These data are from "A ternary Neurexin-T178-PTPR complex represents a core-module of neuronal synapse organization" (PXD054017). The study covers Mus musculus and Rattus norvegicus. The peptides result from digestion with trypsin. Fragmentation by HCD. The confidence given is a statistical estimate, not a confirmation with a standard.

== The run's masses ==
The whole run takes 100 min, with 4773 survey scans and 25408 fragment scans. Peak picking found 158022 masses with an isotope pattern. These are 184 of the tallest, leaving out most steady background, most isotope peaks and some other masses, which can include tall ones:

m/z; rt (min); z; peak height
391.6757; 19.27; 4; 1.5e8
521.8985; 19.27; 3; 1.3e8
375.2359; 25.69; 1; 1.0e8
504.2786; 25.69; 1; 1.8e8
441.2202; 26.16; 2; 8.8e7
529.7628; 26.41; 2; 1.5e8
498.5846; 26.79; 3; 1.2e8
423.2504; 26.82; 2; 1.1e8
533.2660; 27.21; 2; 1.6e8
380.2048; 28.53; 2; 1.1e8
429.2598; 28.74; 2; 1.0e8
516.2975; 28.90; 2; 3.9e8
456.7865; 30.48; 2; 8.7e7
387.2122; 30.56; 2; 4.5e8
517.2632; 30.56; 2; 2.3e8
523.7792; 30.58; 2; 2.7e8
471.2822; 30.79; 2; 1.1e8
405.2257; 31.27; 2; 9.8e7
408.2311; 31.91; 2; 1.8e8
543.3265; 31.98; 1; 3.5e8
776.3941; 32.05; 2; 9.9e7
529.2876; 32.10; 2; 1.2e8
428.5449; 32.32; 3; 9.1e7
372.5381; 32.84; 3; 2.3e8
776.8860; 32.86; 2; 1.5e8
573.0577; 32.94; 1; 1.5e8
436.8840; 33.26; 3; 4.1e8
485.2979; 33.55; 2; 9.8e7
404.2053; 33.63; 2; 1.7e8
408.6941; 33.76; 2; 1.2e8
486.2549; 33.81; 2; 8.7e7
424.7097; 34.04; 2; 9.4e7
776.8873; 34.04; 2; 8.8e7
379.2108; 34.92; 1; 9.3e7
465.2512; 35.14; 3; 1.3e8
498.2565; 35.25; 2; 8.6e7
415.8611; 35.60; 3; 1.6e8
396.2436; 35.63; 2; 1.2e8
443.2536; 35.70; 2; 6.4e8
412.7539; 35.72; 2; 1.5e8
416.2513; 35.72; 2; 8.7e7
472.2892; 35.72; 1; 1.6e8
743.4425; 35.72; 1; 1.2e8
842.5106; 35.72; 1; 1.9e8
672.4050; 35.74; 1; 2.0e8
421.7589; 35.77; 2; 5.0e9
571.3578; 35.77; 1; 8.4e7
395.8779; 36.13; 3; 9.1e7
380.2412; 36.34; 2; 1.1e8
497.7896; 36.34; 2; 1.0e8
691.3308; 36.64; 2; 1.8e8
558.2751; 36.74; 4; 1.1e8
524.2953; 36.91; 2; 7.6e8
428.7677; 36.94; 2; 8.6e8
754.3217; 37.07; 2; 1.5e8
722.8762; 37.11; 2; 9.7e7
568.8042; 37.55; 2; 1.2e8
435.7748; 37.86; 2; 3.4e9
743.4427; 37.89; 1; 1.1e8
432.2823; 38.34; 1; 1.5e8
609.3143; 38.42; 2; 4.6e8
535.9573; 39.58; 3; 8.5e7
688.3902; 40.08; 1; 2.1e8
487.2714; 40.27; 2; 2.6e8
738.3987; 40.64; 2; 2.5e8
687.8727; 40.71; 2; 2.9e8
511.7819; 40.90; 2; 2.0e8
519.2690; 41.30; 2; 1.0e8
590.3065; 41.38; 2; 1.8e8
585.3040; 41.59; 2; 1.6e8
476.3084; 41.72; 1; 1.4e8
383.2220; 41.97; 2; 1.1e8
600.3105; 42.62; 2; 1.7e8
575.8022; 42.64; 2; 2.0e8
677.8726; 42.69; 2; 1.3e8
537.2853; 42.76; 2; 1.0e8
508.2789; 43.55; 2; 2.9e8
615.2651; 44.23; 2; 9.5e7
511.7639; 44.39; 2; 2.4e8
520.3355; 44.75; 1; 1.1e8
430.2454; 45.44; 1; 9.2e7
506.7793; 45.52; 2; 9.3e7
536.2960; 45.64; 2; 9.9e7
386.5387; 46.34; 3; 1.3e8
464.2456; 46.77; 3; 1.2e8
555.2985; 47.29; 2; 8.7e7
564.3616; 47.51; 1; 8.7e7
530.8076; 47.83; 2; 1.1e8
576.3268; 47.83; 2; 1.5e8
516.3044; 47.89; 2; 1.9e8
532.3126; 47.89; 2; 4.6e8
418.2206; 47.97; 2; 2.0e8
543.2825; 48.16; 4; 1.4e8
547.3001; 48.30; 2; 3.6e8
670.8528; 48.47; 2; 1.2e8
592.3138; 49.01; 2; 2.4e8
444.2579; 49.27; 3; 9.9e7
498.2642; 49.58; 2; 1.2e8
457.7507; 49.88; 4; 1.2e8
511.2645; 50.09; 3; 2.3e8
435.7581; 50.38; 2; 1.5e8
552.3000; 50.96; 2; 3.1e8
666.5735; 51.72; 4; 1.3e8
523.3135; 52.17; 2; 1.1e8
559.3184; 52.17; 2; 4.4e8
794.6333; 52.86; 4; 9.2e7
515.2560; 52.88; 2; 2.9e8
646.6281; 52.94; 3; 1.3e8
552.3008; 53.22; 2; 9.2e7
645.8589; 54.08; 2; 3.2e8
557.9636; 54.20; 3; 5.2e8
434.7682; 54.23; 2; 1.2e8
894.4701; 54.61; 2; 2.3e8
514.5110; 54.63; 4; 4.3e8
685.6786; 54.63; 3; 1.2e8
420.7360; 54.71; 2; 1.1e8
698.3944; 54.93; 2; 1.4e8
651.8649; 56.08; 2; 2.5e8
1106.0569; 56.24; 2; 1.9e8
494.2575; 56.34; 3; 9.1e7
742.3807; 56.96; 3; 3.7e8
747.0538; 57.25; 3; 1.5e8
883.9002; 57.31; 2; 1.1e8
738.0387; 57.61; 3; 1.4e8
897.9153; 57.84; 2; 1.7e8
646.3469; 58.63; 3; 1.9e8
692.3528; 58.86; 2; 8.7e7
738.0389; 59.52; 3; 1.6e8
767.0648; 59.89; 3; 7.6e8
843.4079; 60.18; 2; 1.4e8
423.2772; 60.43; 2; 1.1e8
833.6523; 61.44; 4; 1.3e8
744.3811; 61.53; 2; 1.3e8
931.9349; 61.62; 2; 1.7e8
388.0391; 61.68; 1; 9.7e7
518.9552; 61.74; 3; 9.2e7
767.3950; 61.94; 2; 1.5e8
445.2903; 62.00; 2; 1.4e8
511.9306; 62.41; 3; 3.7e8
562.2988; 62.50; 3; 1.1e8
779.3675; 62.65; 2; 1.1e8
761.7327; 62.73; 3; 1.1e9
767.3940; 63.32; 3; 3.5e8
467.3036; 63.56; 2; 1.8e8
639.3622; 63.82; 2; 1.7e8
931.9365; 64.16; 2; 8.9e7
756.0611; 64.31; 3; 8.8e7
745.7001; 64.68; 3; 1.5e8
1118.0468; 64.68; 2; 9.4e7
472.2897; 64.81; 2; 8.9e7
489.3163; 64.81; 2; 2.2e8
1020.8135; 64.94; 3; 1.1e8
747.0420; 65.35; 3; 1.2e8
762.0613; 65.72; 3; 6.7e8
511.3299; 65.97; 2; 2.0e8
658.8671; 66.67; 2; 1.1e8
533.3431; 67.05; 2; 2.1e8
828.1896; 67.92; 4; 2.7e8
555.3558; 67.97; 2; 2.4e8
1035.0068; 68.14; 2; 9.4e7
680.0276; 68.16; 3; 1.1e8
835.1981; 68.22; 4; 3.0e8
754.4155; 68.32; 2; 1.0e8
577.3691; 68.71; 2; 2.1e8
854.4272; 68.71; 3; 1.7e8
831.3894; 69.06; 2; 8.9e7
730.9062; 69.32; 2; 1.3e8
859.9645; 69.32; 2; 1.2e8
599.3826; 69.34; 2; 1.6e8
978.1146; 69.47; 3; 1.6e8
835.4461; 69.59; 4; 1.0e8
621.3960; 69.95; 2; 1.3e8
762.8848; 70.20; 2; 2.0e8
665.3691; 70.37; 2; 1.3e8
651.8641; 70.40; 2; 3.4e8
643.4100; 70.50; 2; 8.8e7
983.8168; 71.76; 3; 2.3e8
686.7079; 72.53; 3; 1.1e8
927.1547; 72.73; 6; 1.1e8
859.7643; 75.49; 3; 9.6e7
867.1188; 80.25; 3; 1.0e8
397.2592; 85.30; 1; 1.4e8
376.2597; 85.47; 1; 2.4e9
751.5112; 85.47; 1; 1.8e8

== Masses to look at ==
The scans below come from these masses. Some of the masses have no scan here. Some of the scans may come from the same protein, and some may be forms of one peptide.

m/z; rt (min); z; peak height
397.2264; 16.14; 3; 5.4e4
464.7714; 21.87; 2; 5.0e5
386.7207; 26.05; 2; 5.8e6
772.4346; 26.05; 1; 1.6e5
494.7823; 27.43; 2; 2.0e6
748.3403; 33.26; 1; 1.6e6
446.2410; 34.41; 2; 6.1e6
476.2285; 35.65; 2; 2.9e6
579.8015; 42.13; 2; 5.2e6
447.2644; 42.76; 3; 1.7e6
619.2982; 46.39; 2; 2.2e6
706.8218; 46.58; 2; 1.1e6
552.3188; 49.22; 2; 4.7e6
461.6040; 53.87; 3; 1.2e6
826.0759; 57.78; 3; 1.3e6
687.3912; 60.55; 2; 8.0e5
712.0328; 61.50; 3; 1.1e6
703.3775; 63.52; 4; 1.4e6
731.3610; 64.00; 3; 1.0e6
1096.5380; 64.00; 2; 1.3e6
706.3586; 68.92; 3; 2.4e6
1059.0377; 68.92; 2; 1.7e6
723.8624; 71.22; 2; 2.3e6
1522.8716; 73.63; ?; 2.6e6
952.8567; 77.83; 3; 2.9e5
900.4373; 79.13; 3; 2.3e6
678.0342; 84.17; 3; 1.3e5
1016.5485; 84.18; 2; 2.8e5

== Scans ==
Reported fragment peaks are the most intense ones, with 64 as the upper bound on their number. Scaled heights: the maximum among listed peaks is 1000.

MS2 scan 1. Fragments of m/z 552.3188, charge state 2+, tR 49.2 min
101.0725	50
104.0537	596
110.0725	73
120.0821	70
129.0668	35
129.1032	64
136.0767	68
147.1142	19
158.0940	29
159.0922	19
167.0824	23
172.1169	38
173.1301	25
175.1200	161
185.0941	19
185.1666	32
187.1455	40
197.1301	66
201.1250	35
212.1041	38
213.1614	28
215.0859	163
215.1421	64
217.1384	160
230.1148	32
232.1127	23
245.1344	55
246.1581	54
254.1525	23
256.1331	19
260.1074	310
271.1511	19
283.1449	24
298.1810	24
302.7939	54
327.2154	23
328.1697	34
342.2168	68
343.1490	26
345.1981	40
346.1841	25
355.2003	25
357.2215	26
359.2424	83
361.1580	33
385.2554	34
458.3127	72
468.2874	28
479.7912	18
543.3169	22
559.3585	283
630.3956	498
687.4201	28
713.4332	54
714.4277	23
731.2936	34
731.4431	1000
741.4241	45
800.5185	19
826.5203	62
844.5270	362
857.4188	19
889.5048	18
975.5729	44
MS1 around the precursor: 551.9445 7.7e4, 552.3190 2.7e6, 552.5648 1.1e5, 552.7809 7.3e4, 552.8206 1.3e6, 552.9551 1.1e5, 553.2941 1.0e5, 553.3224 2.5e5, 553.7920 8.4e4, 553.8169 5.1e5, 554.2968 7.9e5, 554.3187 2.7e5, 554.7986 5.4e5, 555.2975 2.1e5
Potential peptides:
#1 GAMLTATVLAR: 99%
From: Intercellular adhesion molecule 5 (Icam5, D4A435, Rattus norvegicus)
Peaks accounted for: a2 at 101.0725 | imm. M at 104.0537 | b2 at 129.0668 | y1-17 at 158.0940 | internal-TV-28 at 173.1301 | y1 at 175.1200 | internal-VL-28 at 185.1666 | internal-LT-28 at 187.1455 | internal-LT-18 at 197.1301 | internal-TV at 201.1250 | internal-VL at 213.1614 | internal-LT at 215.1421 | internal-ML-28 at 217.1384 | a3 at 232.1127 | internal-ML at 245.1344 | y2 at 246.1581 | b3 at 260.1074 | internal-MLT-18 at 328.1697 | y3-17 at 342.2168 | internal-MLT at 346.1841 | y7-18^2 at 357.2215 | y3 at 359.2424 | y4 at 458.3127 | p-18^2 at 543.3169 | y5 at 559.3585 | y6 at 630.3956 | y7-18 at 713.4332 | y7-17 at 714.4277 | y7 at 731.4431 | y8-18 at 826.5203 | y8 at 844.5270 | y9 at 975.5729

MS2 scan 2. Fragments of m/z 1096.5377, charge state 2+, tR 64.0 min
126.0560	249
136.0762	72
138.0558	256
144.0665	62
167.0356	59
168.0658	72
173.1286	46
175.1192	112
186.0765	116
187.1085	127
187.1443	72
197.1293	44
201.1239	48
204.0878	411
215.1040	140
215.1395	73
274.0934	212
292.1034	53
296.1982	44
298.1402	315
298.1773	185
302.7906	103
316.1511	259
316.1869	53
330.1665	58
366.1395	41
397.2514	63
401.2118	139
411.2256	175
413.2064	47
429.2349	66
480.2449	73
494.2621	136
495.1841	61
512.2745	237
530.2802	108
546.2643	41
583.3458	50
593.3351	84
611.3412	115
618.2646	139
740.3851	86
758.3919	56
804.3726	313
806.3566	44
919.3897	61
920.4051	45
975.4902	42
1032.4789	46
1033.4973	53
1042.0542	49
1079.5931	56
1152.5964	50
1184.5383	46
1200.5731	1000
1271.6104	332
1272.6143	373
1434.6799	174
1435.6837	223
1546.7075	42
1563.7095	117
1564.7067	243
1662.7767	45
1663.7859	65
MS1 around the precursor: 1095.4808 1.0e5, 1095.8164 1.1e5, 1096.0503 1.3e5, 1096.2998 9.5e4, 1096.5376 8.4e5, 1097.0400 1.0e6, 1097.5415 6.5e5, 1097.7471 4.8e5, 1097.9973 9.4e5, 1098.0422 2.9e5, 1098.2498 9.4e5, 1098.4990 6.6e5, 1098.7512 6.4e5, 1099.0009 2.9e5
Potential peptides:
#1 DVTLTVEYAPALDSVGC(+57.02)PER: 99%
From: Intercellular adhesion molecule 5 (Icam5, D4A435, Rattus norvegicus)
Peaks accounted for: imm. Y at 136.0762 | internal-VT-28 at 173.1286 | y1 at 175.1192 | a2 at 187.1085 | internal-TL-28 at 187.1443 | internal-TL-18 at 197.1293 | internal-VT at 201.1239 | b2 at 215.1040 | internal-TL at 215.1395 | b3-18 at 298.1402 | internal-TLT-18 at 298.1773 | b3 at 316.1511 | internal-TLT at 316.1869 | internal-TVE at 330.1665 | y3 at 401.2118 | b4-18 at 411.2256 | b4 at 429.2349 | b5-18 at 512.2745 | b5 at 530.2802 | b6-18 at 611.3412 | y5 at 618.2646 | b7-18 at 740.3851 | b7 at 758.3919 | y7 at 804.3726 | y8 at 919.3897 | y9 at 1032.4789 | y11 at 1200.5731 | y12 at 1271.6104 | y12 M+1 at 1272.6143 | y13 at 1434.6799 | y13 M+1 at 1435.6837 | y14-17 at 1546.7075 | y14 at 1563.7095 | y15 at 1662.7767 | y15 M+1 at 1663.7859

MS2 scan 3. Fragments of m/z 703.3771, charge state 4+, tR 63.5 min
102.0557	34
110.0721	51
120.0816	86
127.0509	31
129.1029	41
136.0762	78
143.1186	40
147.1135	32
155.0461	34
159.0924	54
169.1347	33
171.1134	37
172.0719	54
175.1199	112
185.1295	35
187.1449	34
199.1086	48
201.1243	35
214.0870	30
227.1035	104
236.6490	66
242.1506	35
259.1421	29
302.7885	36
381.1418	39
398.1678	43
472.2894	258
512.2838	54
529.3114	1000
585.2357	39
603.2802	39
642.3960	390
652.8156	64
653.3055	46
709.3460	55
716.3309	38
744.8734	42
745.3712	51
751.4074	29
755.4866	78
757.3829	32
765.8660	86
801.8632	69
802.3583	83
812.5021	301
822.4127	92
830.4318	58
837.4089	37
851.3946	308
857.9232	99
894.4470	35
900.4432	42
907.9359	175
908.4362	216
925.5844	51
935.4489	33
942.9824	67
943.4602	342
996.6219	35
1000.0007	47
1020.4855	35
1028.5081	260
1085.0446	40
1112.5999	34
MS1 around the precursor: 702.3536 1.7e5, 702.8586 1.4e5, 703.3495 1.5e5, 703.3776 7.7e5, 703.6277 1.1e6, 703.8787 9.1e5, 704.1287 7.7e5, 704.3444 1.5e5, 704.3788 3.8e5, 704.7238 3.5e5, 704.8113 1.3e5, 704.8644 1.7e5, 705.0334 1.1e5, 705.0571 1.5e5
Potential peptides:
#1 GNPEPSVHC(+57.02)ARPDGGAVLALGLLGPVTR: 90%
From: Intercellular adhesion molecule 5 (Icam5, D4A435, Rattus norvegicus)
Peaks accounted for: imm. E at 102.0557 | imm. H at 110.0721 | internal-AV-28 at 143.1186 | b2-17 at 155.0461 | internal-AV at 171.1134 | b2 at 172.0719 | y1 at 175.1199 | internal-LA at 185.1295 | internal-PE-28 at 199.1086 | internal-VT at 201.1243 | internal-PE at 227.1035 | y4^2 at 236.6490 | internal-ALG at 242.1506 | y2-17 at 259.1421 | b4-17 at 381.1418 | b4 at 398.1678 | y4 at 472.2894 | y5-17 at 512.2838 | y5 at 529.3114 | b11^2 at 603.2802 | y6 at 642.3960 | y7 at 755.4866 | b16^2 at 801.8632 | b16^2 M+1 at 802.3583 | y8 at 812.5021 | b17^2 at 851.3946 | b18^2 at 907.9359 | b18^2 M+1 at 908.4362 | y9 at 925.5844 | b19^2 at 943.4602 | y10 at 996.6219 | b20^2 at 1000.0007 | b21^2 at 1028.5081 | b22^2 at 1085.0446

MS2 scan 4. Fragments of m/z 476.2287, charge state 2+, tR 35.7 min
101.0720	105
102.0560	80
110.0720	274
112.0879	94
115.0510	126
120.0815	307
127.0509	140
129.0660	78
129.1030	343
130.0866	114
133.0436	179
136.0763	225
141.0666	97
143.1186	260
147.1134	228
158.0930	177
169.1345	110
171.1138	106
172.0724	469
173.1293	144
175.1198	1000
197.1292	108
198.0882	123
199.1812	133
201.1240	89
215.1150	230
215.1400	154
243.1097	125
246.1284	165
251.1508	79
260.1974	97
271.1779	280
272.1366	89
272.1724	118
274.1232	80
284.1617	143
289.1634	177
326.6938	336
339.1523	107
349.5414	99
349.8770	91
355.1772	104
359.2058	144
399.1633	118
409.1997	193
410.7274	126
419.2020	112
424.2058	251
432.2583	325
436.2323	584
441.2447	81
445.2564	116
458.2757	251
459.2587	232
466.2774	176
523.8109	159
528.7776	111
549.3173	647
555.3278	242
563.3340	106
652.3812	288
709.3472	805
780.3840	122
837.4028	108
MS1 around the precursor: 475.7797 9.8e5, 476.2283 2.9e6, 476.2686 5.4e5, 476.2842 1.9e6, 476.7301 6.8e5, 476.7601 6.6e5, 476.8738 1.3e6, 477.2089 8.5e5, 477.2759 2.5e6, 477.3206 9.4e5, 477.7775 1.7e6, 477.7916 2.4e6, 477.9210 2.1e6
Potential peptides:
#1 GGGAC(+57.02)LFNR: 99%
From: Disintegrin and metalloproteinase domain-containing protein 23 (Adam23, Q9R1V7, Mus musculus)
Peaks accounted for: imm. R-17 at 112.0879 | b2 at 115.0510 | imm. F at 120.0815 | imm. C(cam) at 133.0436 | y1-17 at 158.0930 | b3 at 172.0724 | y1 at 175.1198 | a4 at 215.1150 | b4 at 243.1097 | y2-17 at 272.1366 | y2 at 289.1634 | y5^2 at 355.1772 | y3 at 436.2323 | y4 at 549.3173 | y5 at 709.3472 | y6 at 780.3840 | y7 at 837.4028

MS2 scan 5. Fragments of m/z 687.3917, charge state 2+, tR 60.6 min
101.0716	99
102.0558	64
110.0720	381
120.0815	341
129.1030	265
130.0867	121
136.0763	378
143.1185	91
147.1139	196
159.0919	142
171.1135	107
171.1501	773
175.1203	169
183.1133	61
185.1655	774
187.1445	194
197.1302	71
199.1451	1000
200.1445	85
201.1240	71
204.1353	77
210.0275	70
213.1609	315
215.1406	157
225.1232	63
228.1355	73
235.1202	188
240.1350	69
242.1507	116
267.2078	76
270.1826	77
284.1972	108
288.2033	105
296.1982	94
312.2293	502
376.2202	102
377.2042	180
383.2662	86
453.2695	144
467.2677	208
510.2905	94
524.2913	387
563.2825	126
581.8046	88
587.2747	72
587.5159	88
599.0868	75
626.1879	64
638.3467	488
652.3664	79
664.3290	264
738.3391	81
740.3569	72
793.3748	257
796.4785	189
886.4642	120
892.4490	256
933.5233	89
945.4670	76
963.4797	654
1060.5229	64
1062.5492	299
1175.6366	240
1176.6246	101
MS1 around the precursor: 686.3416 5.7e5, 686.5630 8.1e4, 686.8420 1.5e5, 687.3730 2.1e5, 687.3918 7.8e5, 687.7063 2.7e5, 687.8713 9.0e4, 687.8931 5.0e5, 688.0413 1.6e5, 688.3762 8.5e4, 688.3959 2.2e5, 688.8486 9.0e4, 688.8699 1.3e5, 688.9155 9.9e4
Potential peptides:
#1 VVLVAVETWTEK: 99%
From: Disintegrin and metalloproteinase domain-containing protein 23 (Adam23, Q9R1V7, Mus musculus)
Peaks accounted for: imm. E at 102.0558 | y1-18 at 129.1030 | y1-17 at 130.0867 | internal-VA-28 at 143.1185 | y1 at 147.1139 | imm. W at 159.0919 | internal-VA at 171.1135 | a2 at 171.1501 | internal-VL-28 at 185.1655 | b2 at 199.1451 | internal-VL at 213.1609 | internal-VAV at 270.1826 | internal-LVA at 284.1972 | b3 at 312.2293 | y3 at 377.2042 | internal-VLVA at 383.2662 | y4 at 563.2825 | y5 at 664.3290 | y6 at 793.3748 | y7 at 892.4490 | y8-18 at 945.4670 | y8 at 963.4797 | y9 at 1062.5492 | y10 at 1175.6366

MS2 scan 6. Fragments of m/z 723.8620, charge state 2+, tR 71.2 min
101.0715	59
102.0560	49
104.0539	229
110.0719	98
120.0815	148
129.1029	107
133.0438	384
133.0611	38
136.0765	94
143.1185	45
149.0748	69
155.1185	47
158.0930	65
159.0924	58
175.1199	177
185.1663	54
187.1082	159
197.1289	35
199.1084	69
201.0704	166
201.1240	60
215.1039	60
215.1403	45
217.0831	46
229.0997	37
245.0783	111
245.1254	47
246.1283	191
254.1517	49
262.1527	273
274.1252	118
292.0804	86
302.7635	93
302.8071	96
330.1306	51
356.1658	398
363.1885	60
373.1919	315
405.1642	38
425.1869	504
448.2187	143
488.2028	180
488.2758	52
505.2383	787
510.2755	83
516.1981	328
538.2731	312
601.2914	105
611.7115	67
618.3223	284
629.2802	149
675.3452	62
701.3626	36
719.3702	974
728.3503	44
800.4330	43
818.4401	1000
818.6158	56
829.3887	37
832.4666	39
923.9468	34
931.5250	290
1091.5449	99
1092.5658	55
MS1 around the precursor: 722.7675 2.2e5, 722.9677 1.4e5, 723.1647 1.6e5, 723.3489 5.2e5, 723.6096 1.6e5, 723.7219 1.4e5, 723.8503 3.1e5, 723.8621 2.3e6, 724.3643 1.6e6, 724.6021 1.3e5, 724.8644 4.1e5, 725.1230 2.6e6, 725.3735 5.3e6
Potential peptides:
#1 (-17.03)-QLMC(+57.02)IVTLGGESR: 99%
From: Intercellular adhesion molecule 5 (Icam5, D4A435, Rattus norvegicus)
Peaks accounted for: imm. Q at 101.0715 | imm. E at 102.0560 | imm. M at 104.0539 | imm. C(cam) at 133.0438 | y1-17 at 158.0930 | y1 at 175.1199 | a2 at 197.1289 | internal-VT at 201.1240 | internal-TL at 215.1403 | internal-ES at 217.0831 | y2-17 at 245.1254 | internal-C(+57.02)I-28 at 246.1283 | y2 at 262.1527 | internal-C(+57.02)I at 274.1252 | internal-MC(+57.02) at 292.0804 | b3 at 356.1658 | internal-C(+57.02)IV at 373.1919 | internal-LMC(+57.02) at 405.1642 | y4 at 448.2187 | a4 at 488.2028 | y5 at 505.2383 | b4 at 516.1981 | y6-17 at 601.2914 | y6 at 618.3223 | b5 at 629.2802 | y7-18 at 701.3626 | y7 at 719.3702 | b6 at 728.3503 | y8-18 at 800.4330 | y8 at 818.4401 | y9 at 931.5250 | y10 at 1091.5449

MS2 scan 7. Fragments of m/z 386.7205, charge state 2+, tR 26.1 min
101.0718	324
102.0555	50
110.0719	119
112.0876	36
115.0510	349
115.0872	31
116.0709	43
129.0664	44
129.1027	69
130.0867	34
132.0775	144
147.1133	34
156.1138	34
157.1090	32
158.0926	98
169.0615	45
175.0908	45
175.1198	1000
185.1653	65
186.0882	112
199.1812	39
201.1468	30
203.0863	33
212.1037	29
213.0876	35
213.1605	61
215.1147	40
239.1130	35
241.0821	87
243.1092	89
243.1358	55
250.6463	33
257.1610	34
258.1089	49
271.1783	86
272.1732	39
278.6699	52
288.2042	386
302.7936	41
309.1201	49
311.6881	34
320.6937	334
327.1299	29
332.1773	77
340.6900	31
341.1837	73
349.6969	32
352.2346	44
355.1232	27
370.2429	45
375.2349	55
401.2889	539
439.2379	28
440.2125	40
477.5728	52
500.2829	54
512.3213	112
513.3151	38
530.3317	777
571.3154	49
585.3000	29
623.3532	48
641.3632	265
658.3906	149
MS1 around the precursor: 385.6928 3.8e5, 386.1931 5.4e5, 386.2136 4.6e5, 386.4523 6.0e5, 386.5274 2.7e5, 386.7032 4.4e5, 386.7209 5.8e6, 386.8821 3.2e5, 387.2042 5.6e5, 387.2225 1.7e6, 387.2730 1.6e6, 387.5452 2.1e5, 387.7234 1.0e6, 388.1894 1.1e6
Potential peptides:
#1 GGQELIR: 99%
From: Intercellular adhesion molecule 5 (Icam5, D4A435, Rattus norvegicus)
Peaks accounted for: imm. Q at 101.0718 | imm. E at 102.0555 | imm. R-17 at 112.0876 | b2 at 115.0510 | y1-18 at 157.1090 | y1-17 at 158.0926 | y1 at 175.1198 | internal-GQ at 186.0882 | a3 at 215.1147 | b3 at 243.1092 | internal-EL at 243.1358 | internal-QE at 258.1089 | y2-17 at 271.1783 | y2 at 288.2042 | y5-18^2 at 320.6937 | y6-17^2 at 349.6969 | b4-17 at 355.1232 | y3 at 401.2889 | y4-18 at 512.3213 | y4 at 530.3317 | y5-17 at 641.3632 | y5 at 658.3906

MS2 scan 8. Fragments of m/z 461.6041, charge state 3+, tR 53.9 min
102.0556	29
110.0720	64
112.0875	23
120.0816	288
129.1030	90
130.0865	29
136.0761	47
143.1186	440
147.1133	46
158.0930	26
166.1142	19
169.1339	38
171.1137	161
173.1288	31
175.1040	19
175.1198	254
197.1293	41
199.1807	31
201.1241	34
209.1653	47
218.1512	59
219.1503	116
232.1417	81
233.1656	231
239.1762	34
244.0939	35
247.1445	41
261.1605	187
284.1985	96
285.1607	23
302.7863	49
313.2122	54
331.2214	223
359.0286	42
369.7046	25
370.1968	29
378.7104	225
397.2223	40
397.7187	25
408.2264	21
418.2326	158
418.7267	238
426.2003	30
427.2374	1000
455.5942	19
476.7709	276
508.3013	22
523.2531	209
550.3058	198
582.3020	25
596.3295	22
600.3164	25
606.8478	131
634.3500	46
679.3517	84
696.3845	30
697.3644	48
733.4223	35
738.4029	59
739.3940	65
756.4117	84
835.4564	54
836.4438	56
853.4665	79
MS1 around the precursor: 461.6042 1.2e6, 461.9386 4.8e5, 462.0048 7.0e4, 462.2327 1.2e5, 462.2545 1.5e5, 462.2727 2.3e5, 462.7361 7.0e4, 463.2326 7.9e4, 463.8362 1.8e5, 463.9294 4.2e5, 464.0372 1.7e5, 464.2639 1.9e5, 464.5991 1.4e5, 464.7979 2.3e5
Potential peptides:
#1 GLLFVPPNVDRR: 99%
From: Leucine-rich repeat and fibronectin type-III domain-containing protein 4 (Lrfn4, D4ABX8, Rattus norvegicus)
Peaks accounted for: imm. R-17 at 112.0875 | imm. F at 120.0816 | a2 at 143.1186 | y1-17 at 158.0930 | y2^2 at 166.1142 | internal-VP-28 at 169.1339 | b2 at 171.1137 | y1 at 175.1198 | internal-VP at 197.1293 | internal-FV-28 at 219.1503 | internal-LF-28 at 233.1656 | internal-FV at 247.1445 | internal-LF at 261.1605 | b3 at 284.1985 | y2-18 at 313.2122 | y2 at 331.2214 | y6-18^2 at 369.7046 | y6-17^2 at 370.1968 | y6^2 at 378.7104 | internal-VPPN at 408.2264 | y7-18^2 at 418.2326 | y7-17^2 at 418.7267 | internal-PNVD at 426.2003 | y7^2 at 427.2374 | y8^2 at 476.7709 | internal-PPNVD at 523.2531 | y9^2 at 550.3058 | internal-PNVDR at 582.3020 | b11-17^2 at 596.3295 | y10^2 at 606.8478 | internal-PPNVDR at 679.3517 | y6-18 at 738.4029 | y6-17 at 739.3940 | y6 at 756.4117 | y7-18 at 835.4564 | y7-17 at 836.4438 | y7 at 853.4665

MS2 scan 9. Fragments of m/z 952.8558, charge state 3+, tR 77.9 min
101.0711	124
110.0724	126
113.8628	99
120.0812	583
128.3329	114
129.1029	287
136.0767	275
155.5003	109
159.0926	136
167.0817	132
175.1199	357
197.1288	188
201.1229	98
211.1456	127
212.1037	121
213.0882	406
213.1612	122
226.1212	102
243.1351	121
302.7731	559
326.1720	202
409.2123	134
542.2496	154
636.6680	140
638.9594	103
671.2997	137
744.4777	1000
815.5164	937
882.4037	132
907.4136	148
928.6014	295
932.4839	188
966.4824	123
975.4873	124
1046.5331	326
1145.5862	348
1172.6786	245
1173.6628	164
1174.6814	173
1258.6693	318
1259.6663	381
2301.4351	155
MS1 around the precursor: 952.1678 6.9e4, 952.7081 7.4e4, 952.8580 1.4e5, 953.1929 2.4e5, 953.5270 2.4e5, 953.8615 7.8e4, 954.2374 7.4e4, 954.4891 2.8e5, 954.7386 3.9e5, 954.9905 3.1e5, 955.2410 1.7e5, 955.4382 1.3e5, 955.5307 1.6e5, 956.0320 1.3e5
Potential peptides:
#1 KDPAFLSSEAVLPDLTDELAPVFLLR: 90%
From: DnaJ homolog subfamily C member 16 (Dnajc16, Q5FVM7, Rattus norvegicus)
Peaks accounted for: imm. F at 120.0812 | y1 at 175.1199 | internal-PV at 197.1288 | internal-LS at 201.1229 | internal-LP at 211.1456 | internal-DP at 213.0882 | internal-VL at 213.1612 | b2-18 at 226.1212 | internal-EL at 243.1351 | internal-LPD at 326.1720 | internal-PDLTD at 542.2496 | y6 at 744.4777 | y7 at 815.5164 | y8 at 928.6014 | b9 at 975.4873 | b10 at 1046.5331 | b11 at 1145.5862 | y10 at 1172.6786 | b12 at 1258.6693 | b12 M+1 at 1259.6663

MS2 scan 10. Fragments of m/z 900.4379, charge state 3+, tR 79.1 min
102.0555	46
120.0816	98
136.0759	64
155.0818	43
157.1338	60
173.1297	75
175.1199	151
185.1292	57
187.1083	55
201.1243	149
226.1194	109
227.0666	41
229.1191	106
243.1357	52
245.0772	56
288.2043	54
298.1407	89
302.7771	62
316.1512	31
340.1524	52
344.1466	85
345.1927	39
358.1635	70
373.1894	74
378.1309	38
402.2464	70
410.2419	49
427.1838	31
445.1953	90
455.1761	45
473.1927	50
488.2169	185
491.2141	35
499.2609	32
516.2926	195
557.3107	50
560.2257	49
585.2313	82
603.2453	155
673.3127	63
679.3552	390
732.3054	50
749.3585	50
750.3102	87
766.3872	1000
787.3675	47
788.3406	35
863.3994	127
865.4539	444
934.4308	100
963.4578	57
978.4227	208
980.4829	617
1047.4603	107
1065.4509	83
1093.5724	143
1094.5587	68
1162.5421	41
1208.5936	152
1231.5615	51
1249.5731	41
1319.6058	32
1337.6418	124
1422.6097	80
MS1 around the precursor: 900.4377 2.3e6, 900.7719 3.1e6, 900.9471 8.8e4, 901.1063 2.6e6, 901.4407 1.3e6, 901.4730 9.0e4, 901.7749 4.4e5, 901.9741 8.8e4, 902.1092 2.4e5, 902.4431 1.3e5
Potential peptides:
#1 IAPGAFDDFLDSLEDLDVSYNNLR: 99%
From: Leucine-rich repeat and fibronectin type-III domain-containing protein 4 (Lrfn4, D4ABX8, Rattus norvegicus)
Peaks accounted for: imm. E at 102.0555 | imm. F at 120.0816 | imm. Y at 136.0759 | internal-PG at 155.0818 | a2 at 157.1338 | internal-SL-28 at 173.1297 | y1 at 175.1199 | b2 at 185.1292 | internal-VS at 187.1083 | internal-SL at 201.1243 | internal-APG at 226.1194 | internal-ED-18 at 227.0666 | internal-LD at 229.1191 | internal-LE at 243.1357 | internal-ED at 245.0772 | y2 at 288.2043 | internal-LDS-18 at 298.1407 | internal-LDS at 316.1512 | internal-LED-18 at 340.1524 | internal-DLD at 344.1466 | internal-LED at 358.1635 | internal-PGAF at 373.1894 | internal-FDD at 378.1309 | y3 at 402.2464 | b5 at 410.2419 | internal-DSLE at 445.1953 | internal-EDLD at 473.1927 | internal-PGAFD at 488.2169 | internal-DDFL at 491.2141 | y4-17 at 499.2609 | y4 at 516.2926 | b6 at 557.3107 | internal-PGAFDD at 603.2453 | y5 at 679.3552 | y6-17 at 749.3585 | y6 at 766.3872 | b8 at 787.3675 | y7 at 865.4539 | b9 at 934.4308 | y8-17 at 963.4578 | y8 at 980.4829 | y9 at 1093.5724 | b11 at 1162.5421 | y10 at 1208.5936 | b12-18 at 1231.5615 | b12 at 1249.5731 | y11 at 1337.6418

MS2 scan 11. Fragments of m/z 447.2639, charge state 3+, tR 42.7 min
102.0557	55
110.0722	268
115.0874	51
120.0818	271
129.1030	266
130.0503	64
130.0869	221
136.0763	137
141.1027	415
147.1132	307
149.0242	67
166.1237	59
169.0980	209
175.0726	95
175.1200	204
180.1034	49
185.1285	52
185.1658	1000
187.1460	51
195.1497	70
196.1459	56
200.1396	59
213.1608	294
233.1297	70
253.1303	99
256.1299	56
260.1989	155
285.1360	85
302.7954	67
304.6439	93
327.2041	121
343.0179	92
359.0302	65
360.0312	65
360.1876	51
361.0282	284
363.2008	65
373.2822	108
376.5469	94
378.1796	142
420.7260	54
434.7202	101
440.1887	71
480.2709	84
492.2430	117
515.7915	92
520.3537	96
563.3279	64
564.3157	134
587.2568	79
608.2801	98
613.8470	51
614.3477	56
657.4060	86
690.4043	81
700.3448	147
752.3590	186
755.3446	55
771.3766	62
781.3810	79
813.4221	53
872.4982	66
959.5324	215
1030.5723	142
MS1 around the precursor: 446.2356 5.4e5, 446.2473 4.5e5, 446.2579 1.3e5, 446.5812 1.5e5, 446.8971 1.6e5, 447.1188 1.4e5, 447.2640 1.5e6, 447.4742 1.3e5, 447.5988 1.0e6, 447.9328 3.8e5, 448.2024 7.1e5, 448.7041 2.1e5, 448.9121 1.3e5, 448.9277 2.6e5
Potential peptides:
#1 IVPASSQHFLLK: 99%
From: Leucine-rich repeat and fibronectin type-III domain-containing protein 4 (Lrfn4, D4ABX8, Rattus norvegicus)
Peaks accounted for: imm. H at 110.0722 | imm. F at 120.0818 | y1-18 at 129.1030 | y1-17 at 130.0869 | internal-PA-28 at 141.1027 | y1 at 147.1132 | internal-PA at 169.0980 | internal-SS at 175.0726 | a2 at 185.1658 | y3^2 at 187.1460 | b2-18 at 195.1497 | b2 at 213.1608 | internal-PAS at 256.1299 | y2 at 260.1989 | internal-HF at 285.1360 | y3 at 373.2822 | y10^3 at 376.5469 | internal-SSQH at 440.1887 | y8^2 at 480.2709 | y9^2 at 515.7915 | y4 at 520.3537 | y10^2 at 564.3157 | internal-PASSQH at 608.2801 | y11^2 at 613.8470 | y11^2 M+1 at 614.3477 | y5 at 657.4060 | y7 at 872.4982 | y8 at 959.5324 | y9 at 1030.5723

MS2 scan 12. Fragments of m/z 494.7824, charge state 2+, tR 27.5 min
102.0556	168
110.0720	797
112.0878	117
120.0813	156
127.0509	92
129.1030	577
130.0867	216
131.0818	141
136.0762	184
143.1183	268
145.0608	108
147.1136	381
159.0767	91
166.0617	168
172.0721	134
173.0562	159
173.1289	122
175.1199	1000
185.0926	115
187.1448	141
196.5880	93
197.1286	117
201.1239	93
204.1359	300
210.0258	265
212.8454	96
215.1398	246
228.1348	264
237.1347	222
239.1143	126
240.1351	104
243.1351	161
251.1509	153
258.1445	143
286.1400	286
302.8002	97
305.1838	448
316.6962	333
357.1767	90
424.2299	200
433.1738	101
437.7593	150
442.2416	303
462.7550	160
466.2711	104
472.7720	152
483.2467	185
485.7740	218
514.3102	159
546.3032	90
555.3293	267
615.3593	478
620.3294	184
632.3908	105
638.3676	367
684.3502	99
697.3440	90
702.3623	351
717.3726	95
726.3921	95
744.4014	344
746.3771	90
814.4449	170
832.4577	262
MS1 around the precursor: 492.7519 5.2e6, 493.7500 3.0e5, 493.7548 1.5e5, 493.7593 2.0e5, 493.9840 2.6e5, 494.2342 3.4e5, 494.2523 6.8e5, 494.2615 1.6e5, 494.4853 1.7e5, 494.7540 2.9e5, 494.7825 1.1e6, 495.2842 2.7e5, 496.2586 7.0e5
Potential peptides:
#1 GGLETSLRR: 75%
From: Intercellular adhesion molecule 5 (Icam5, D4A435, Rattus norvegicus) (or a close relative), if the peptide is right
Peaks accounted for: imm. E at 102.0556 | imm. R-17 at 112.0878 | y1 at 175.1199 | b3 at 228.1348 | y5^2 at 316.6962 | b4 at 357.1767 | y7^2 at 437.7593 | y8^2 at 466.2711 | p-18^2 at 485.7740 | y4-17 at 514.3102 | y5-17 at 615.3593 | y5 at 632.3908 | y6-17 at 744.4014 | b8 at 814.4449

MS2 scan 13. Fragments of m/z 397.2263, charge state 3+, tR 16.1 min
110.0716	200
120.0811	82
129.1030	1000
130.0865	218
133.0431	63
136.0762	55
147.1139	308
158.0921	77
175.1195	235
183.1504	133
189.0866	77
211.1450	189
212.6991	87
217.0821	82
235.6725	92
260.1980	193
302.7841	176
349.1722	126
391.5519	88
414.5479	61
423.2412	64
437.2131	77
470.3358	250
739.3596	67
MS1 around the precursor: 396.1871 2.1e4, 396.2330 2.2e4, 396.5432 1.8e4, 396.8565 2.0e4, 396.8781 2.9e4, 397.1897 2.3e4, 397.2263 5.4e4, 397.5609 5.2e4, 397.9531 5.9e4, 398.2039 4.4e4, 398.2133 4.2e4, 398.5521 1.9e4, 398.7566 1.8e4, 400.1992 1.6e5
Potential peptides:
#1 KSESC(+57.02)KPILK: 90%
From: Syntaxin-binding protein 5-like (Stxbp5l, Q5DQR4, Mus musculus)
Peaks accounted for: y1-18 at 129.1030 | y1-17 at 130.0865 | imm. C(cam) at 133.0431 | y1 at 147.1139 | y4^2 at 235.6725 | y2 at 260.1980 | p-17^3 at 391.5519 | y4 at 470.3358

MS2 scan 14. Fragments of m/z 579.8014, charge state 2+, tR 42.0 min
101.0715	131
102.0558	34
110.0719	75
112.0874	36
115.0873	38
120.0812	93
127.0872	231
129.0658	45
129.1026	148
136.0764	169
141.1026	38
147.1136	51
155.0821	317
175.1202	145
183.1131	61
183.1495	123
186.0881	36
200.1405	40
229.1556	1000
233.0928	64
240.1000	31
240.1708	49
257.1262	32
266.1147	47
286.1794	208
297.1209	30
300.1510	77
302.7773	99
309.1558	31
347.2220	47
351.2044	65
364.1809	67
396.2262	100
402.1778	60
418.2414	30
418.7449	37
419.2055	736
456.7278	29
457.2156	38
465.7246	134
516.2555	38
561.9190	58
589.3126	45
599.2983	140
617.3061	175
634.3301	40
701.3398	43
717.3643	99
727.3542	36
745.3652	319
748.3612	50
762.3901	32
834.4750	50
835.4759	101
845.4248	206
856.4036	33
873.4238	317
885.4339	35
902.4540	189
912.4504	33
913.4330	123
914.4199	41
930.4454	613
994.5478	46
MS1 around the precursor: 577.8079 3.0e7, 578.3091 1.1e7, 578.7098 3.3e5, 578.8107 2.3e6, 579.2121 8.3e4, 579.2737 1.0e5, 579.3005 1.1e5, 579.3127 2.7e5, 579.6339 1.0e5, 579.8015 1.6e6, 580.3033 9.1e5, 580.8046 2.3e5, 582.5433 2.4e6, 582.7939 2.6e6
Potential peptides:
#1 RFDPTQQGPI: 99%
From: Disintegrin and metalloproteinase domain-containing protein 23 (Adam23, Q9R1V7, Mus musculus)
Peaks accounted for: imm. Q at 101.0715 | imm. R-17 at 112.0874 | imm. F at 120.0812 | internal-GP-28 at 127.0872 | internal-GP at 155.0821 | internal-QG at 186.0881 | y2 at 229.1556 | internal-QQ at 257.1262 | y3 at 286.1794 | b5-18^2 at 300.1510 | b5^2 at 309.1558 | b6-18^2 at 364.1809 | y4-18 at 396.2262 | b3-17 at 402.1778 | b3 at 419.2055 | b8-17^2 at 457.2156 | b8^2 at 465.7246 | b4 at 516.2555 | a5 at 589.3126 | b5-18 at 599.2983 | b5 at 617.3061 | b6-18 at 727.3542 | b6 at 745.3652 | a7 at 845.4248 | b7-17 at 856.4036 | b7 at 873.4238 | a8 at 902.4540 | b8 at 930.4454

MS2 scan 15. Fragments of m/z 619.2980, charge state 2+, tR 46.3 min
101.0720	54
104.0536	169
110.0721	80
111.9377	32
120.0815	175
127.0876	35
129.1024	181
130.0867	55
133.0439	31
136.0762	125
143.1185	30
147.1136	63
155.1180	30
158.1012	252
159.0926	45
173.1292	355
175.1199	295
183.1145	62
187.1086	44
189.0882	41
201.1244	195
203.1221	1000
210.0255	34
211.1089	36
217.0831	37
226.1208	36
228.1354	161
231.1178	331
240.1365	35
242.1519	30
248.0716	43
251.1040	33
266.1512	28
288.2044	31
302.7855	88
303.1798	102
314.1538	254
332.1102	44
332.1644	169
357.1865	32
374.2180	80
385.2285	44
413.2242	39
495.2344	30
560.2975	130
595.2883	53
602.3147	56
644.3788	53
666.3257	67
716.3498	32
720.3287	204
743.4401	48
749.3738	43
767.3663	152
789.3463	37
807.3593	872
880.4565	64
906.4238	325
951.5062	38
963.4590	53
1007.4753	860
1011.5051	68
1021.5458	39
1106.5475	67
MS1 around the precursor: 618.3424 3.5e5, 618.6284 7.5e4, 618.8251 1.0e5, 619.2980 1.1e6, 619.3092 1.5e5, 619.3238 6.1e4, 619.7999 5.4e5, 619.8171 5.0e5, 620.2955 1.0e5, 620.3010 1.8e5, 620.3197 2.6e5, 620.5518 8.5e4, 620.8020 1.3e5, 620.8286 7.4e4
Potential peptides:
#1 MVTVSC(+57.02)WAGAR: 99%
From: Intercellular adhesion molecule 5 (Icam5, D4A435, Rattus norvegicus)
Peaks accounted for: imm. M at 104.0536 | imm. C(cam) at 133.0439 | imm. W at 159.0926 | internal-VT-28 at 173.1292 | y1 at 175.1199 | internal-VT-18 at 183.1145 | internal-VS at 187.1086 | internal-VT at 201.1244 | a2 at 203.1221 | b2 at 231.1178 | internal-SC(+57.02) at 248.0716 | y3 at 303.1798 | b3-18 at 314.1538 | b3 at 332.1644 | y4-17 at 357.1865 | y4 at 374.2180 | b4-18 at 413.2242 | y9-18^2 at 495.2344 | y5 at 560.2975 | y6 at 720.3287 | y7-18 at 789.3463 | y7 at 807.3593 | y8 at 906.4238 | y9 at 1007.4753 | y10 at 1106.5475
Likely also present: INMLTAGYAER/2 at m/z 619.82, with b2 at 228.1354 | y5 at 595.2883 | y6 at 666.3257 | y8 at 880.4565 | y9 at 1011.5051

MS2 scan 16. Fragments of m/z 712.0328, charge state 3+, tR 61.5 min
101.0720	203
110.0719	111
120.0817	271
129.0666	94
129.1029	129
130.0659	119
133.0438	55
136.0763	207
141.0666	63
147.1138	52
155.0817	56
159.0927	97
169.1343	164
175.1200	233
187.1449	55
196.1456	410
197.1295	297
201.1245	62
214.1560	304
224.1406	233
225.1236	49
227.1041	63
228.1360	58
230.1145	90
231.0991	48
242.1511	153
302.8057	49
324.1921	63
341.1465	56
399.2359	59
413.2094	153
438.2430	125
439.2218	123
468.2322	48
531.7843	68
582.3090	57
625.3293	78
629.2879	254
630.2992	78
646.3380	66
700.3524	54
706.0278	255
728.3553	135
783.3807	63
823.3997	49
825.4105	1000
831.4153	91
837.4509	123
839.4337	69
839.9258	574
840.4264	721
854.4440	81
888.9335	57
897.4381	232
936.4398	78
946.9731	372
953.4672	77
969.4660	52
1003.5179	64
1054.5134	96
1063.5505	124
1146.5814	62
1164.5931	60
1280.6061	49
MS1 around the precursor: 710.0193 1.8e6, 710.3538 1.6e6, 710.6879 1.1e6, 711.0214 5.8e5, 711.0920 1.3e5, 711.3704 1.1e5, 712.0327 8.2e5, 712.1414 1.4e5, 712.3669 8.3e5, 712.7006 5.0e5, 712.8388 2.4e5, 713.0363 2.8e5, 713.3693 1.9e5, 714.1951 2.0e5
Potential peptides:
#1 QLVDIREPETQPVC(+57.02)FFR: 99%
From: Intercellular adhesion molecule 5 (Icam5, D4A435, Rattus norvegicus)
Peaks accounted for: a1 at 101.0720 | imm. F at 120.0817 | imm. C(cam) at 133.0438 | internal-PV-28 at 169.1343 | y1 at 175.1200 | internal-PV at 197.1295 | a2 at 214.1560 | b2-18 at 224.1406 | b2-17 at 225.1236 | internal-EP at 227.1041 | internal-TQ at 230.1145 | internal-ET at 231.0991 | b2 at 242.1511 | b3-17 at 324.1921 | internal-IRE at 399.2359 | y6^2 at 413.2094 | b4-17 at 439.2218 | b9-18^2 at 531.7843 | b10-18^2 at 582.3090 | y4 at 629.2879 | b11-18^2 at 646.3380 | p-18^3 at 706.0278 | y5 at 728.3553 | y12^2 at 783.3807 | y6 at 825.4105 | y13-17^2 at 831.4153 | b7-17 at 837.4509 | y13^2 at 839.9258 | y13^2 M+1 at 840.4264 | y14-17^2 at 888.9335 | y14^2 at 897.4381 | y7-17 at 936.4398 | y15^2 at 946.9731 | y7 at 953.4672 | y16^2 at 1003.5179 | y8 at 1054.5134 | b9-17 at 1063.5505 | b10-17 at 1164.5931 | y10 at 1280.6061

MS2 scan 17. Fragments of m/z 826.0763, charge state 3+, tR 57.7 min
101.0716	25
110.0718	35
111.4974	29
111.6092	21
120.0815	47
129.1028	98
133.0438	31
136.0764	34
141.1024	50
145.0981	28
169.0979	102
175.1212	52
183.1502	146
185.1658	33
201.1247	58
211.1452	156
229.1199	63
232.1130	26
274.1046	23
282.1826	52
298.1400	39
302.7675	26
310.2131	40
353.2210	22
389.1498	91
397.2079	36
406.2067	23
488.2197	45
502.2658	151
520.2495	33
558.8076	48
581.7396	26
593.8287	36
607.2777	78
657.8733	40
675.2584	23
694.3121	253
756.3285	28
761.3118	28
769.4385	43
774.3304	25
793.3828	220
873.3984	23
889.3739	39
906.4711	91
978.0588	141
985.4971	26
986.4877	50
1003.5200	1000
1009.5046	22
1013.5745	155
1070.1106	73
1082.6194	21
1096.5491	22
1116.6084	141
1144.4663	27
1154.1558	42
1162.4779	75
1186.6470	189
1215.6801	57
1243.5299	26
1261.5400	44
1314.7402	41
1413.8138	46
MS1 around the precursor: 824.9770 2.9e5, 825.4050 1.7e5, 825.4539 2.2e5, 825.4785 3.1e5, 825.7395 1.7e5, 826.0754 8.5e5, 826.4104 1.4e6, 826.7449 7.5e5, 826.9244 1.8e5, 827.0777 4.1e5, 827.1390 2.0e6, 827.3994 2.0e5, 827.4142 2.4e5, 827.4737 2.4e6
Potential peptides:
#1 VEC(+57.02)VGSEGASEGVVLPLVSSNSGSR: 99%
From: Intercellular adhesion molecule 5 (Icam5, D4A435, Rattus norvegicus)
Peaks accounted for: imm. C(cam) at 133.0438 | y1 at 175.1212 | internal-LP-28 at 183.1502 | a2 at 201.1247 | internal-LP at 211.1452 | b2 at 229.1199 | internal-GSE at 274.1046 | internal-VLP at 310.2131 | b3 at 389.1498 | y4 at 406.2067 | b4 at 488.2197 | y10^2 at 502.2658 | y5 at 520.2495 | y11^2 at 558.8076 | y6 at 607.2777 | y13^2 at 657.8733 | y7 at 694.3121 | b7 at 761.3118 | y8 at 793.3828 | b9 at 889.3739 | y9 at 906.4711 | y10-18 at 985.4971 | y10-17 at 986.4877 | y10 at 1003.5200 | y11 at 1116.6084 | b12-18 at 1144.4663 | b12 at 1162.4779 | y12 at 1215.6801 | b13-18 at 1243.5299 | b13 at 1261.5400 | y13 at 1314.7402

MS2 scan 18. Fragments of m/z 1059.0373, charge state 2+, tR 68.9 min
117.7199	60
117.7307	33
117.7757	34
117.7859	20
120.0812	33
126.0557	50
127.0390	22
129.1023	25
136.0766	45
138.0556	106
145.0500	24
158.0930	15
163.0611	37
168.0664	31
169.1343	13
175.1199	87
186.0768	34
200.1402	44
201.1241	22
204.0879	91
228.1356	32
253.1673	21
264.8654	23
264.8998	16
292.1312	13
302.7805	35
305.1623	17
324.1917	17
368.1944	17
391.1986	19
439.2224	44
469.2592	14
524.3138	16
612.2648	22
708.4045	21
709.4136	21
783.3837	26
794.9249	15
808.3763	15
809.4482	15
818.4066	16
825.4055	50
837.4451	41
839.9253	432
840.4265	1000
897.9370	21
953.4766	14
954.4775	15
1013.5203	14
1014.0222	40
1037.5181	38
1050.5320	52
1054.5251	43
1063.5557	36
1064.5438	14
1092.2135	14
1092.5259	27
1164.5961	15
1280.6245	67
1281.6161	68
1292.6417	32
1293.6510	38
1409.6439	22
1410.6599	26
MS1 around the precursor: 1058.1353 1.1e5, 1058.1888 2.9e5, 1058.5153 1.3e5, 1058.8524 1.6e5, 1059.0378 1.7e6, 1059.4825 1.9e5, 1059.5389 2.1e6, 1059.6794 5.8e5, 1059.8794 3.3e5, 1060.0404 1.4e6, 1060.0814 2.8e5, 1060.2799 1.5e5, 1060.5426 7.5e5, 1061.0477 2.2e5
Compared with scan 16, this peptide measures about 17.02 Da lighter. Recurring here: scan 16's y1, y6, y7, y8, y10, y12^2 and y13^2.
Potential peptides:
#1 (-17.03)-QLVDIREPETQPVC(+57.02)FFR: 99%
From: Intercellular adhesion molecule 5 (Icam5, D4A435, Rattus norvegicus)
Peaks accounted for: imm. F at 120.0812 | y1-17 at 158.0930 | y1 at 175.1199 | y2-17 at 305.1623 | b3 at 324.1917 | b4 at 439.2224 | y3 at 469.2592 | y4-17 at 612.2648 | b6 at 708.4045 | y12^2 at 783.3837 | y6-17 at 808.3763 | y6 at 825.4055 | b7 at 837.4451 | y13^2 at 839.9253 | y7 at 953.4766 | y7 M+1 at 954.4775 | p-17^2 at 1050.5320 | y8 at 1054.5251 | b9 at 1063.5557 | b10 at 1164.5961 | y10 at 1280.6245 | b11 at 1292.6417 | b11 M+1 at 1293.6510 | y11 at 1409.6439

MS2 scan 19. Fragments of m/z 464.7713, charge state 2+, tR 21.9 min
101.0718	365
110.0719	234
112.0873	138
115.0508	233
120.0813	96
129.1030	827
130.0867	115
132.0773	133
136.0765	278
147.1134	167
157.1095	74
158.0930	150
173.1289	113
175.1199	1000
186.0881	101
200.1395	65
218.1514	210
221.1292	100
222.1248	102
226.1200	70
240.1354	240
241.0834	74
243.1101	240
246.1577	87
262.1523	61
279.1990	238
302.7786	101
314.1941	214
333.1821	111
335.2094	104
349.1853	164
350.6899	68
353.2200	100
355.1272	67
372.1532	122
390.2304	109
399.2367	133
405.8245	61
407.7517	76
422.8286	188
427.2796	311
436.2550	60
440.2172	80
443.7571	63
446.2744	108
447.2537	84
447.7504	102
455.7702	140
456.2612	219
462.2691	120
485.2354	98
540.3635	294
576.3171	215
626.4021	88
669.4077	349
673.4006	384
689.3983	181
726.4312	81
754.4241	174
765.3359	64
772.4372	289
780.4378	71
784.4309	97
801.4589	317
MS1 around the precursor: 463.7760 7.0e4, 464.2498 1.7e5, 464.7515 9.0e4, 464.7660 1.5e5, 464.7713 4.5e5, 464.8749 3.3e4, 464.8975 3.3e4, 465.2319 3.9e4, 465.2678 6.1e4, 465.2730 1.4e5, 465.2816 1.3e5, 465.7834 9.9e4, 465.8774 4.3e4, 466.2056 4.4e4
Against scan 7, this peptide measures about 156.10 Da heavier. Recurring here: scan 7's b2, b3 and y1.
Potential peptides:
#1 GGQELIRR: 99%
From: Intercellular adhesion molecule 5 (Icam5, D4A435, Rattus norvegicus)
Peaks accounted for: imm. Q at 101.0718 | imm. R-17 at 112.0873 | b2 at 115.0508 | y1-18 at 157.1095 | y1-17 at 158.0930 | y1 at 175.1199 | b3 at 243.1101 | y4^2 at 279.1990 | y2-17 at 314.1941 | y5-17^2 at 335.2094 | b4-17 at 355.1272 | b4 at 372.1532 | y6-17^2 at 399.2367 | y6^2 at 407.7517 | y3-17 at 427.2796 | p-18^2 at 455.7702 | p-17^2 at 456.2612 | b5 at 485.2354 | y4-17 at 540.3635 | y5-17 at 669.4077 | a7 at 726.4312 | b7 at 754.4241

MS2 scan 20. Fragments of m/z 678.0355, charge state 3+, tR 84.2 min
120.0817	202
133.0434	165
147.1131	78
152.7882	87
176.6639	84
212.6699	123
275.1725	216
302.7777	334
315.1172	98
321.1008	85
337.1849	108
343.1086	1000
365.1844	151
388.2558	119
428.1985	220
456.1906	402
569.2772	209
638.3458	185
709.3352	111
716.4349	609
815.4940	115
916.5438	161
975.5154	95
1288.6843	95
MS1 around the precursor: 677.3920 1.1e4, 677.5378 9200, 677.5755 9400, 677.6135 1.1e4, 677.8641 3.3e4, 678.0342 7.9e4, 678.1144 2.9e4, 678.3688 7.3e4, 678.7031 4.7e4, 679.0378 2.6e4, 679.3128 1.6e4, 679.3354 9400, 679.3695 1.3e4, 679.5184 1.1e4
Potential peptides:
#1 (-17.03)-QAC(+57.02)ILASIFETVGSALLGAK: 90%
From: Sodium-dependent phosphate transporter 1 (Slc20a1, Q61609, Mus musculus)
Peaks accounted for: imm. F at 120.0817 | imm. C(cam) at 133.0434 | y1 at 147.1131 | y3 at 275.1725 | a3 at 315.1172 | b3 at 343.1086 | y4 at 388.2558 | a4 at 428.1985 | b4 at 456.1906 | b5 at 569.2772 | b7-18 at 709.3352 | y8 at 716.4349 | y9 at 815.4940 | y10 at 916.5438

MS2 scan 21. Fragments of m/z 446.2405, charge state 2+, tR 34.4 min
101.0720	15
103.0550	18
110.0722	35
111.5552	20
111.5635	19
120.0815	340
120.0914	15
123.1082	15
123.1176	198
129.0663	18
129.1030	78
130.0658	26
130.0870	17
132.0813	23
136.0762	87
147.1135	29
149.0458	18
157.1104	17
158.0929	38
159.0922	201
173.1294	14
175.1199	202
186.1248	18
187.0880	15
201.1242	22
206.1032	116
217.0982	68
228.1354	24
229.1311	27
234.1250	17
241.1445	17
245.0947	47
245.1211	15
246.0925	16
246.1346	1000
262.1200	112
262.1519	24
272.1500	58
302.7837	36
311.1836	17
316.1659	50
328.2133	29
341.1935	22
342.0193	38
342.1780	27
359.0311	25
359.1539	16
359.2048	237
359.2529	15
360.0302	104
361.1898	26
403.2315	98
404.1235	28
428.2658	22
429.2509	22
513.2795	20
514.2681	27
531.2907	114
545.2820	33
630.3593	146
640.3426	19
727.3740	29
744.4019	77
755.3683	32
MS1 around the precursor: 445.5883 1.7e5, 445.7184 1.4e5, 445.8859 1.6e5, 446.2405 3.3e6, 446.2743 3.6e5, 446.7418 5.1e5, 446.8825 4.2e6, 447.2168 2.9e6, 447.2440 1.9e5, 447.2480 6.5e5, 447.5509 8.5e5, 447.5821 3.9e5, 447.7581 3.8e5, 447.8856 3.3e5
Potential peptides:
#1 FNVQVER: 99%
From: Sodium/potassium/calcium exchanger 2 (Slc24a2, O54701, Rattus norvegicus)
Peaks accounted for: imm. Q at 101.0720 | imm. F at 120.0815 | y1-18 at 157.1104 | y1-17 at 158.0929 | y1 at 175.1199 | a2 at 234.1250 | b2-17 at 245.0947 | b2 at 262.1200 | internal-NVQ at 342.1780 | b3 at 361.1898 | y3 at 403.2315 | y4-18 at 513.2795 | y4-17 at 514.2681 | y4 at 531.2907 | y5 at 630.3593 | y6-17 at 727.3740 | y6 at 744.4019

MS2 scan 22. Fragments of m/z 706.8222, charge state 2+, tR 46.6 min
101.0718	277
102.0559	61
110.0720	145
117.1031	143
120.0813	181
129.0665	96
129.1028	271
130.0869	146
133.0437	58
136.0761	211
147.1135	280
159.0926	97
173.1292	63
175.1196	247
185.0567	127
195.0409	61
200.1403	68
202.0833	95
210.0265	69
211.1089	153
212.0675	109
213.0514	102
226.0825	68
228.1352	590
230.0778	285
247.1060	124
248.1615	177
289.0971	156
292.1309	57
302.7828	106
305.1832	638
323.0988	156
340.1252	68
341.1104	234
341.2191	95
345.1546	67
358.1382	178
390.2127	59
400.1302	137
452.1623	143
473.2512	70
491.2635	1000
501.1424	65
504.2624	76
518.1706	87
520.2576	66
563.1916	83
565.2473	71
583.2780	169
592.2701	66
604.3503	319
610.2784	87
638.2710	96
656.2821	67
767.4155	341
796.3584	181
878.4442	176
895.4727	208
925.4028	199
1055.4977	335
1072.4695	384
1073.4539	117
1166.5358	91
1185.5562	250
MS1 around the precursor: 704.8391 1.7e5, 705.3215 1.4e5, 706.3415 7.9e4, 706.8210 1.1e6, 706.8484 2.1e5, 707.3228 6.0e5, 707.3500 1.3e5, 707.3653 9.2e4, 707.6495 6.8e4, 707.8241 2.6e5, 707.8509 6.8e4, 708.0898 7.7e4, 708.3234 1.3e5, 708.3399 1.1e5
Potential peptides:
#1 DNQC(+57.02)QYIWGTK: 99%
From: Disintegrin and metalloproteinase domain-containing protein 23 (Adam23, Q9R1V7, Mus musculus)
Peaks accounted for: imm. Q at 101.0718 | y1-18 at 129.1028 | y1-17 at 130.0869 | imm. C(cam) at 133.0437 | imm. Y at 136.0761 | y1 at 147.1135 | imm. W at 159.0926 | a2 at 202.0833 | b2-18 at 212.0675 | b2-17 at 213.0514 | b2 at 230.0778 | y2 at 248.1615 | internal-QC(+57.02) at 289.0971 | internal-QY at 292.1309 | y3 at 305.1832 | b3-18 at 340.1252 | b3-17 at 341.1104 | internal-WGT at 345.1546 | b3 at 358.1382 | internal-C(+57.02)QY at 452.1623 | y4-18 at 473.2512 | y4 at 491.2635 | b4-17 at 501.1424 | b4 at 518.1706 | internal-YIWG at 520.2576 | internal-C(+57.02)QYI at 565.2473 | y9-18^2 at 583.2780 | y5 at 604.3503 | y6 at 767.4155 | y7-17 at 878.4442 | y7 at 895.4727 | y8 at 1055.4977 | y9-17 at 1166.5358

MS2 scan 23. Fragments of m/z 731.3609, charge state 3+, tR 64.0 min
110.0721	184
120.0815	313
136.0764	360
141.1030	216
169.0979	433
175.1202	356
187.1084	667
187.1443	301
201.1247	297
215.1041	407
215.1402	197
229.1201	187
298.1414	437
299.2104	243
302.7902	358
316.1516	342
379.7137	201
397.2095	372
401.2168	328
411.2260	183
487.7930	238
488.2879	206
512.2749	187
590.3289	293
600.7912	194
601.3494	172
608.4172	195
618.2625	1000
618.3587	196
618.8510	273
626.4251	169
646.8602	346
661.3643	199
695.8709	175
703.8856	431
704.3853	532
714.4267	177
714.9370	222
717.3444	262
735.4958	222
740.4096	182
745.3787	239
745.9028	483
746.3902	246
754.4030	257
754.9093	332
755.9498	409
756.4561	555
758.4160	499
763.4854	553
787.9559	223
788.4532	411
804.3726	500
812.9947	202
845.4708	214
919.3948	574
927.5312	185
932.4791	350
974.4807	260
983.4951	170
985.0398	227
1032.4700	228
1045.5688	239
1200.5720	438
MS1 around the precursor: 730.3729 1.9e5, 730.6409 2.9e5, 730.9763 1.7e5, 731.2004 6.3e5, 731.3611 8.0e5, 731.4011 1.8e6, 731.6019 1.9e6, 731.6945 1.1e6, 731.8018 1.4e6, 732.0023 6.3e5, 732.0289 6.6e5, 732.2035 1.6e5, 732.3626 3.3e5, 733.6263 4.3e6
Same neutral mass as scan 2, in a different charge state and at about the same time. The peaks in common include scan 2's b2, b3, y1, y3, y5, y7, y8 and y11.
Potential peptides:
#1 DVTLTVEYAPALDSVGC(+57.02)PER: 99%
From: Intercellular adhesion molecule 5 (Icam5, D4A435, Rattus norvegicus)
Peaks accounted for: imm. Y at 136.0764 | y1 at 175.1202 | a2 at 187.1084 | b2 at 215.1041 | b3-18 at 298.1414 | b3 at 316.1516 | internal-PALD at 397.2095 | y3 at 401.2168 | b4-18 at 411.2260 | b5-18 at 512.2749 | y11^2 at 600.7912 | y5 at 618.2625 | y6 at 717.3444 | y7 at 804.3726 | y8 at 919.3948 | b9-18 at 974.4807 | y11 at 1200.5720

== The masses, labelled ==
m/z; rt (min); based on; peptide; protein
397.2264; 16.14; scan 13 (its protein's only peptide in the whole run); KSESC(+57.02)KPILK; Stxbp5l (rests on one peptide)
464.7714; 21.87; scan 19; GGQELIRR; Icam5
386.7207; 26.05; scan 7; GGQELIR; Icam5
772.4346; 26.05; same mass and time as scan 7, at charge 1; GGQELIR; Icam5
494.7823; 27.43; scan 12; GGLETSLRR (uncertain); Icam5 (or a close relative), if the peptide is right
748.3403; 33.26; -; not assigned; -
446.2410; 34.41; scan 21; FNVQVER; Slc24a2
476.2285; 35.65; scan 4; GGGAC(+57.02)LFNR; Adam23
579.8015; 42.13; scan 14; RFDPTQQGPI; Adam23
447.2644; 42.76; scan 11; IVPASSQHFLLK; Lrfn4
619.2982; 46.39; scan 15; MVTVSC(+57.02)WAGAR; Icam5
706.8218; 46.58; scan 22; DNQC(+57.02)QYIWGTK; Adam23
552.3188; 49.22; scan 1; GAMLTATVLAR; Icam5
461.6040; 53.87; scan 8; GLLFVPPNVDRR; Lrfn4
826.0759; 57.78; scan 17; VEC(+57.02)VGSEGASEGVVLPLVSSNSGSR; Icam5
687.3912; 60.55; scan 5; VVLVAVETWTEK; Adam23
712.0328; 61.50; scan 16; QLVDIREPETQPVC(+57.02)FFR; Icam5
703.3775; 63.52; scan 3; GNPEPSVHC(+57.02)ARPDGGAVLALGLLGPVTR; Icam5
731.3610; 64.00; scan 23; DVTLTVEYAPALDSVGC(+57.02)PER; Icam5
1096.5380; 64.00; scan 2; DVTLTVEYAPALDSVGC(+57.02)PER; Icam5
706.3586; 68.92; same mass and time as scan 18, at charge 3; (-17.03)-QLVDIREPETQPVC(+57.02)FFR; Icam5
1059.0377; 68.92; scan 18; (-17.03)-QLVDIREPETQPVC(+57.02)FFR; Icam5
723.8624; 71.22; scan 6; (-17.03)-QLMC(+57.02)IVTLGGESR; Icam5
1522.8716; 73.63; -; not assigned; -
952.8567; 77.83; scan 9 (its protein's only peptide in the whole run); KDPAFLSSEAVLPDLTDELAPVFLLR; Dnajc16 (rests on one peptide)
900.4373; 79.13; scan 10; IAPGAFDDFLDSLEDLDVSYNNLR; Lrfn4
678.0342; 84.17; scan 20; (-17.03)-QAC(+57.02)ILASIFETVGSALLGAK; Slc20a1
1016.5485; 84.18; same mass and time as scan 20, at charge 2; (-17.03)-QAC(+57.02)ILASIFETVGSALLGAK; Slc20a1

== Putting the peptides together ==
- Scans 1, 2, 3, 6, 7, 15, 16, 17, 18, 19 and 23: 9 peptides of Intercellular adhesion molecule 5 (Icam5, D4A435, Rattus norvegicus). These scans cover residues 86-102, 160-167, 178-188, 299-311, 339-349, 435-462, 482-501 and 605-629 of its 917 residues. Scan 12 may belong here too.
- Scans 4, 5, 14 and 22: 4 peptides of Disintegrin and metalloproteinase domain-containing protein 23 (Adam23, Q9R1V7, Mus musculus). These scans cover residues 342-353, 484-492, 605-615 and 820-829 of its 829 residues.
- Scans 8, 10 and 11: 3 peptides of Leucine-rich repeat and fibronectin type-III domain-containing protein 4 (Lrfn4, D4ABX8, Rattus norvegicus). These scans cover residues 38-49, 135-158 and 451-462 of its 636 residues.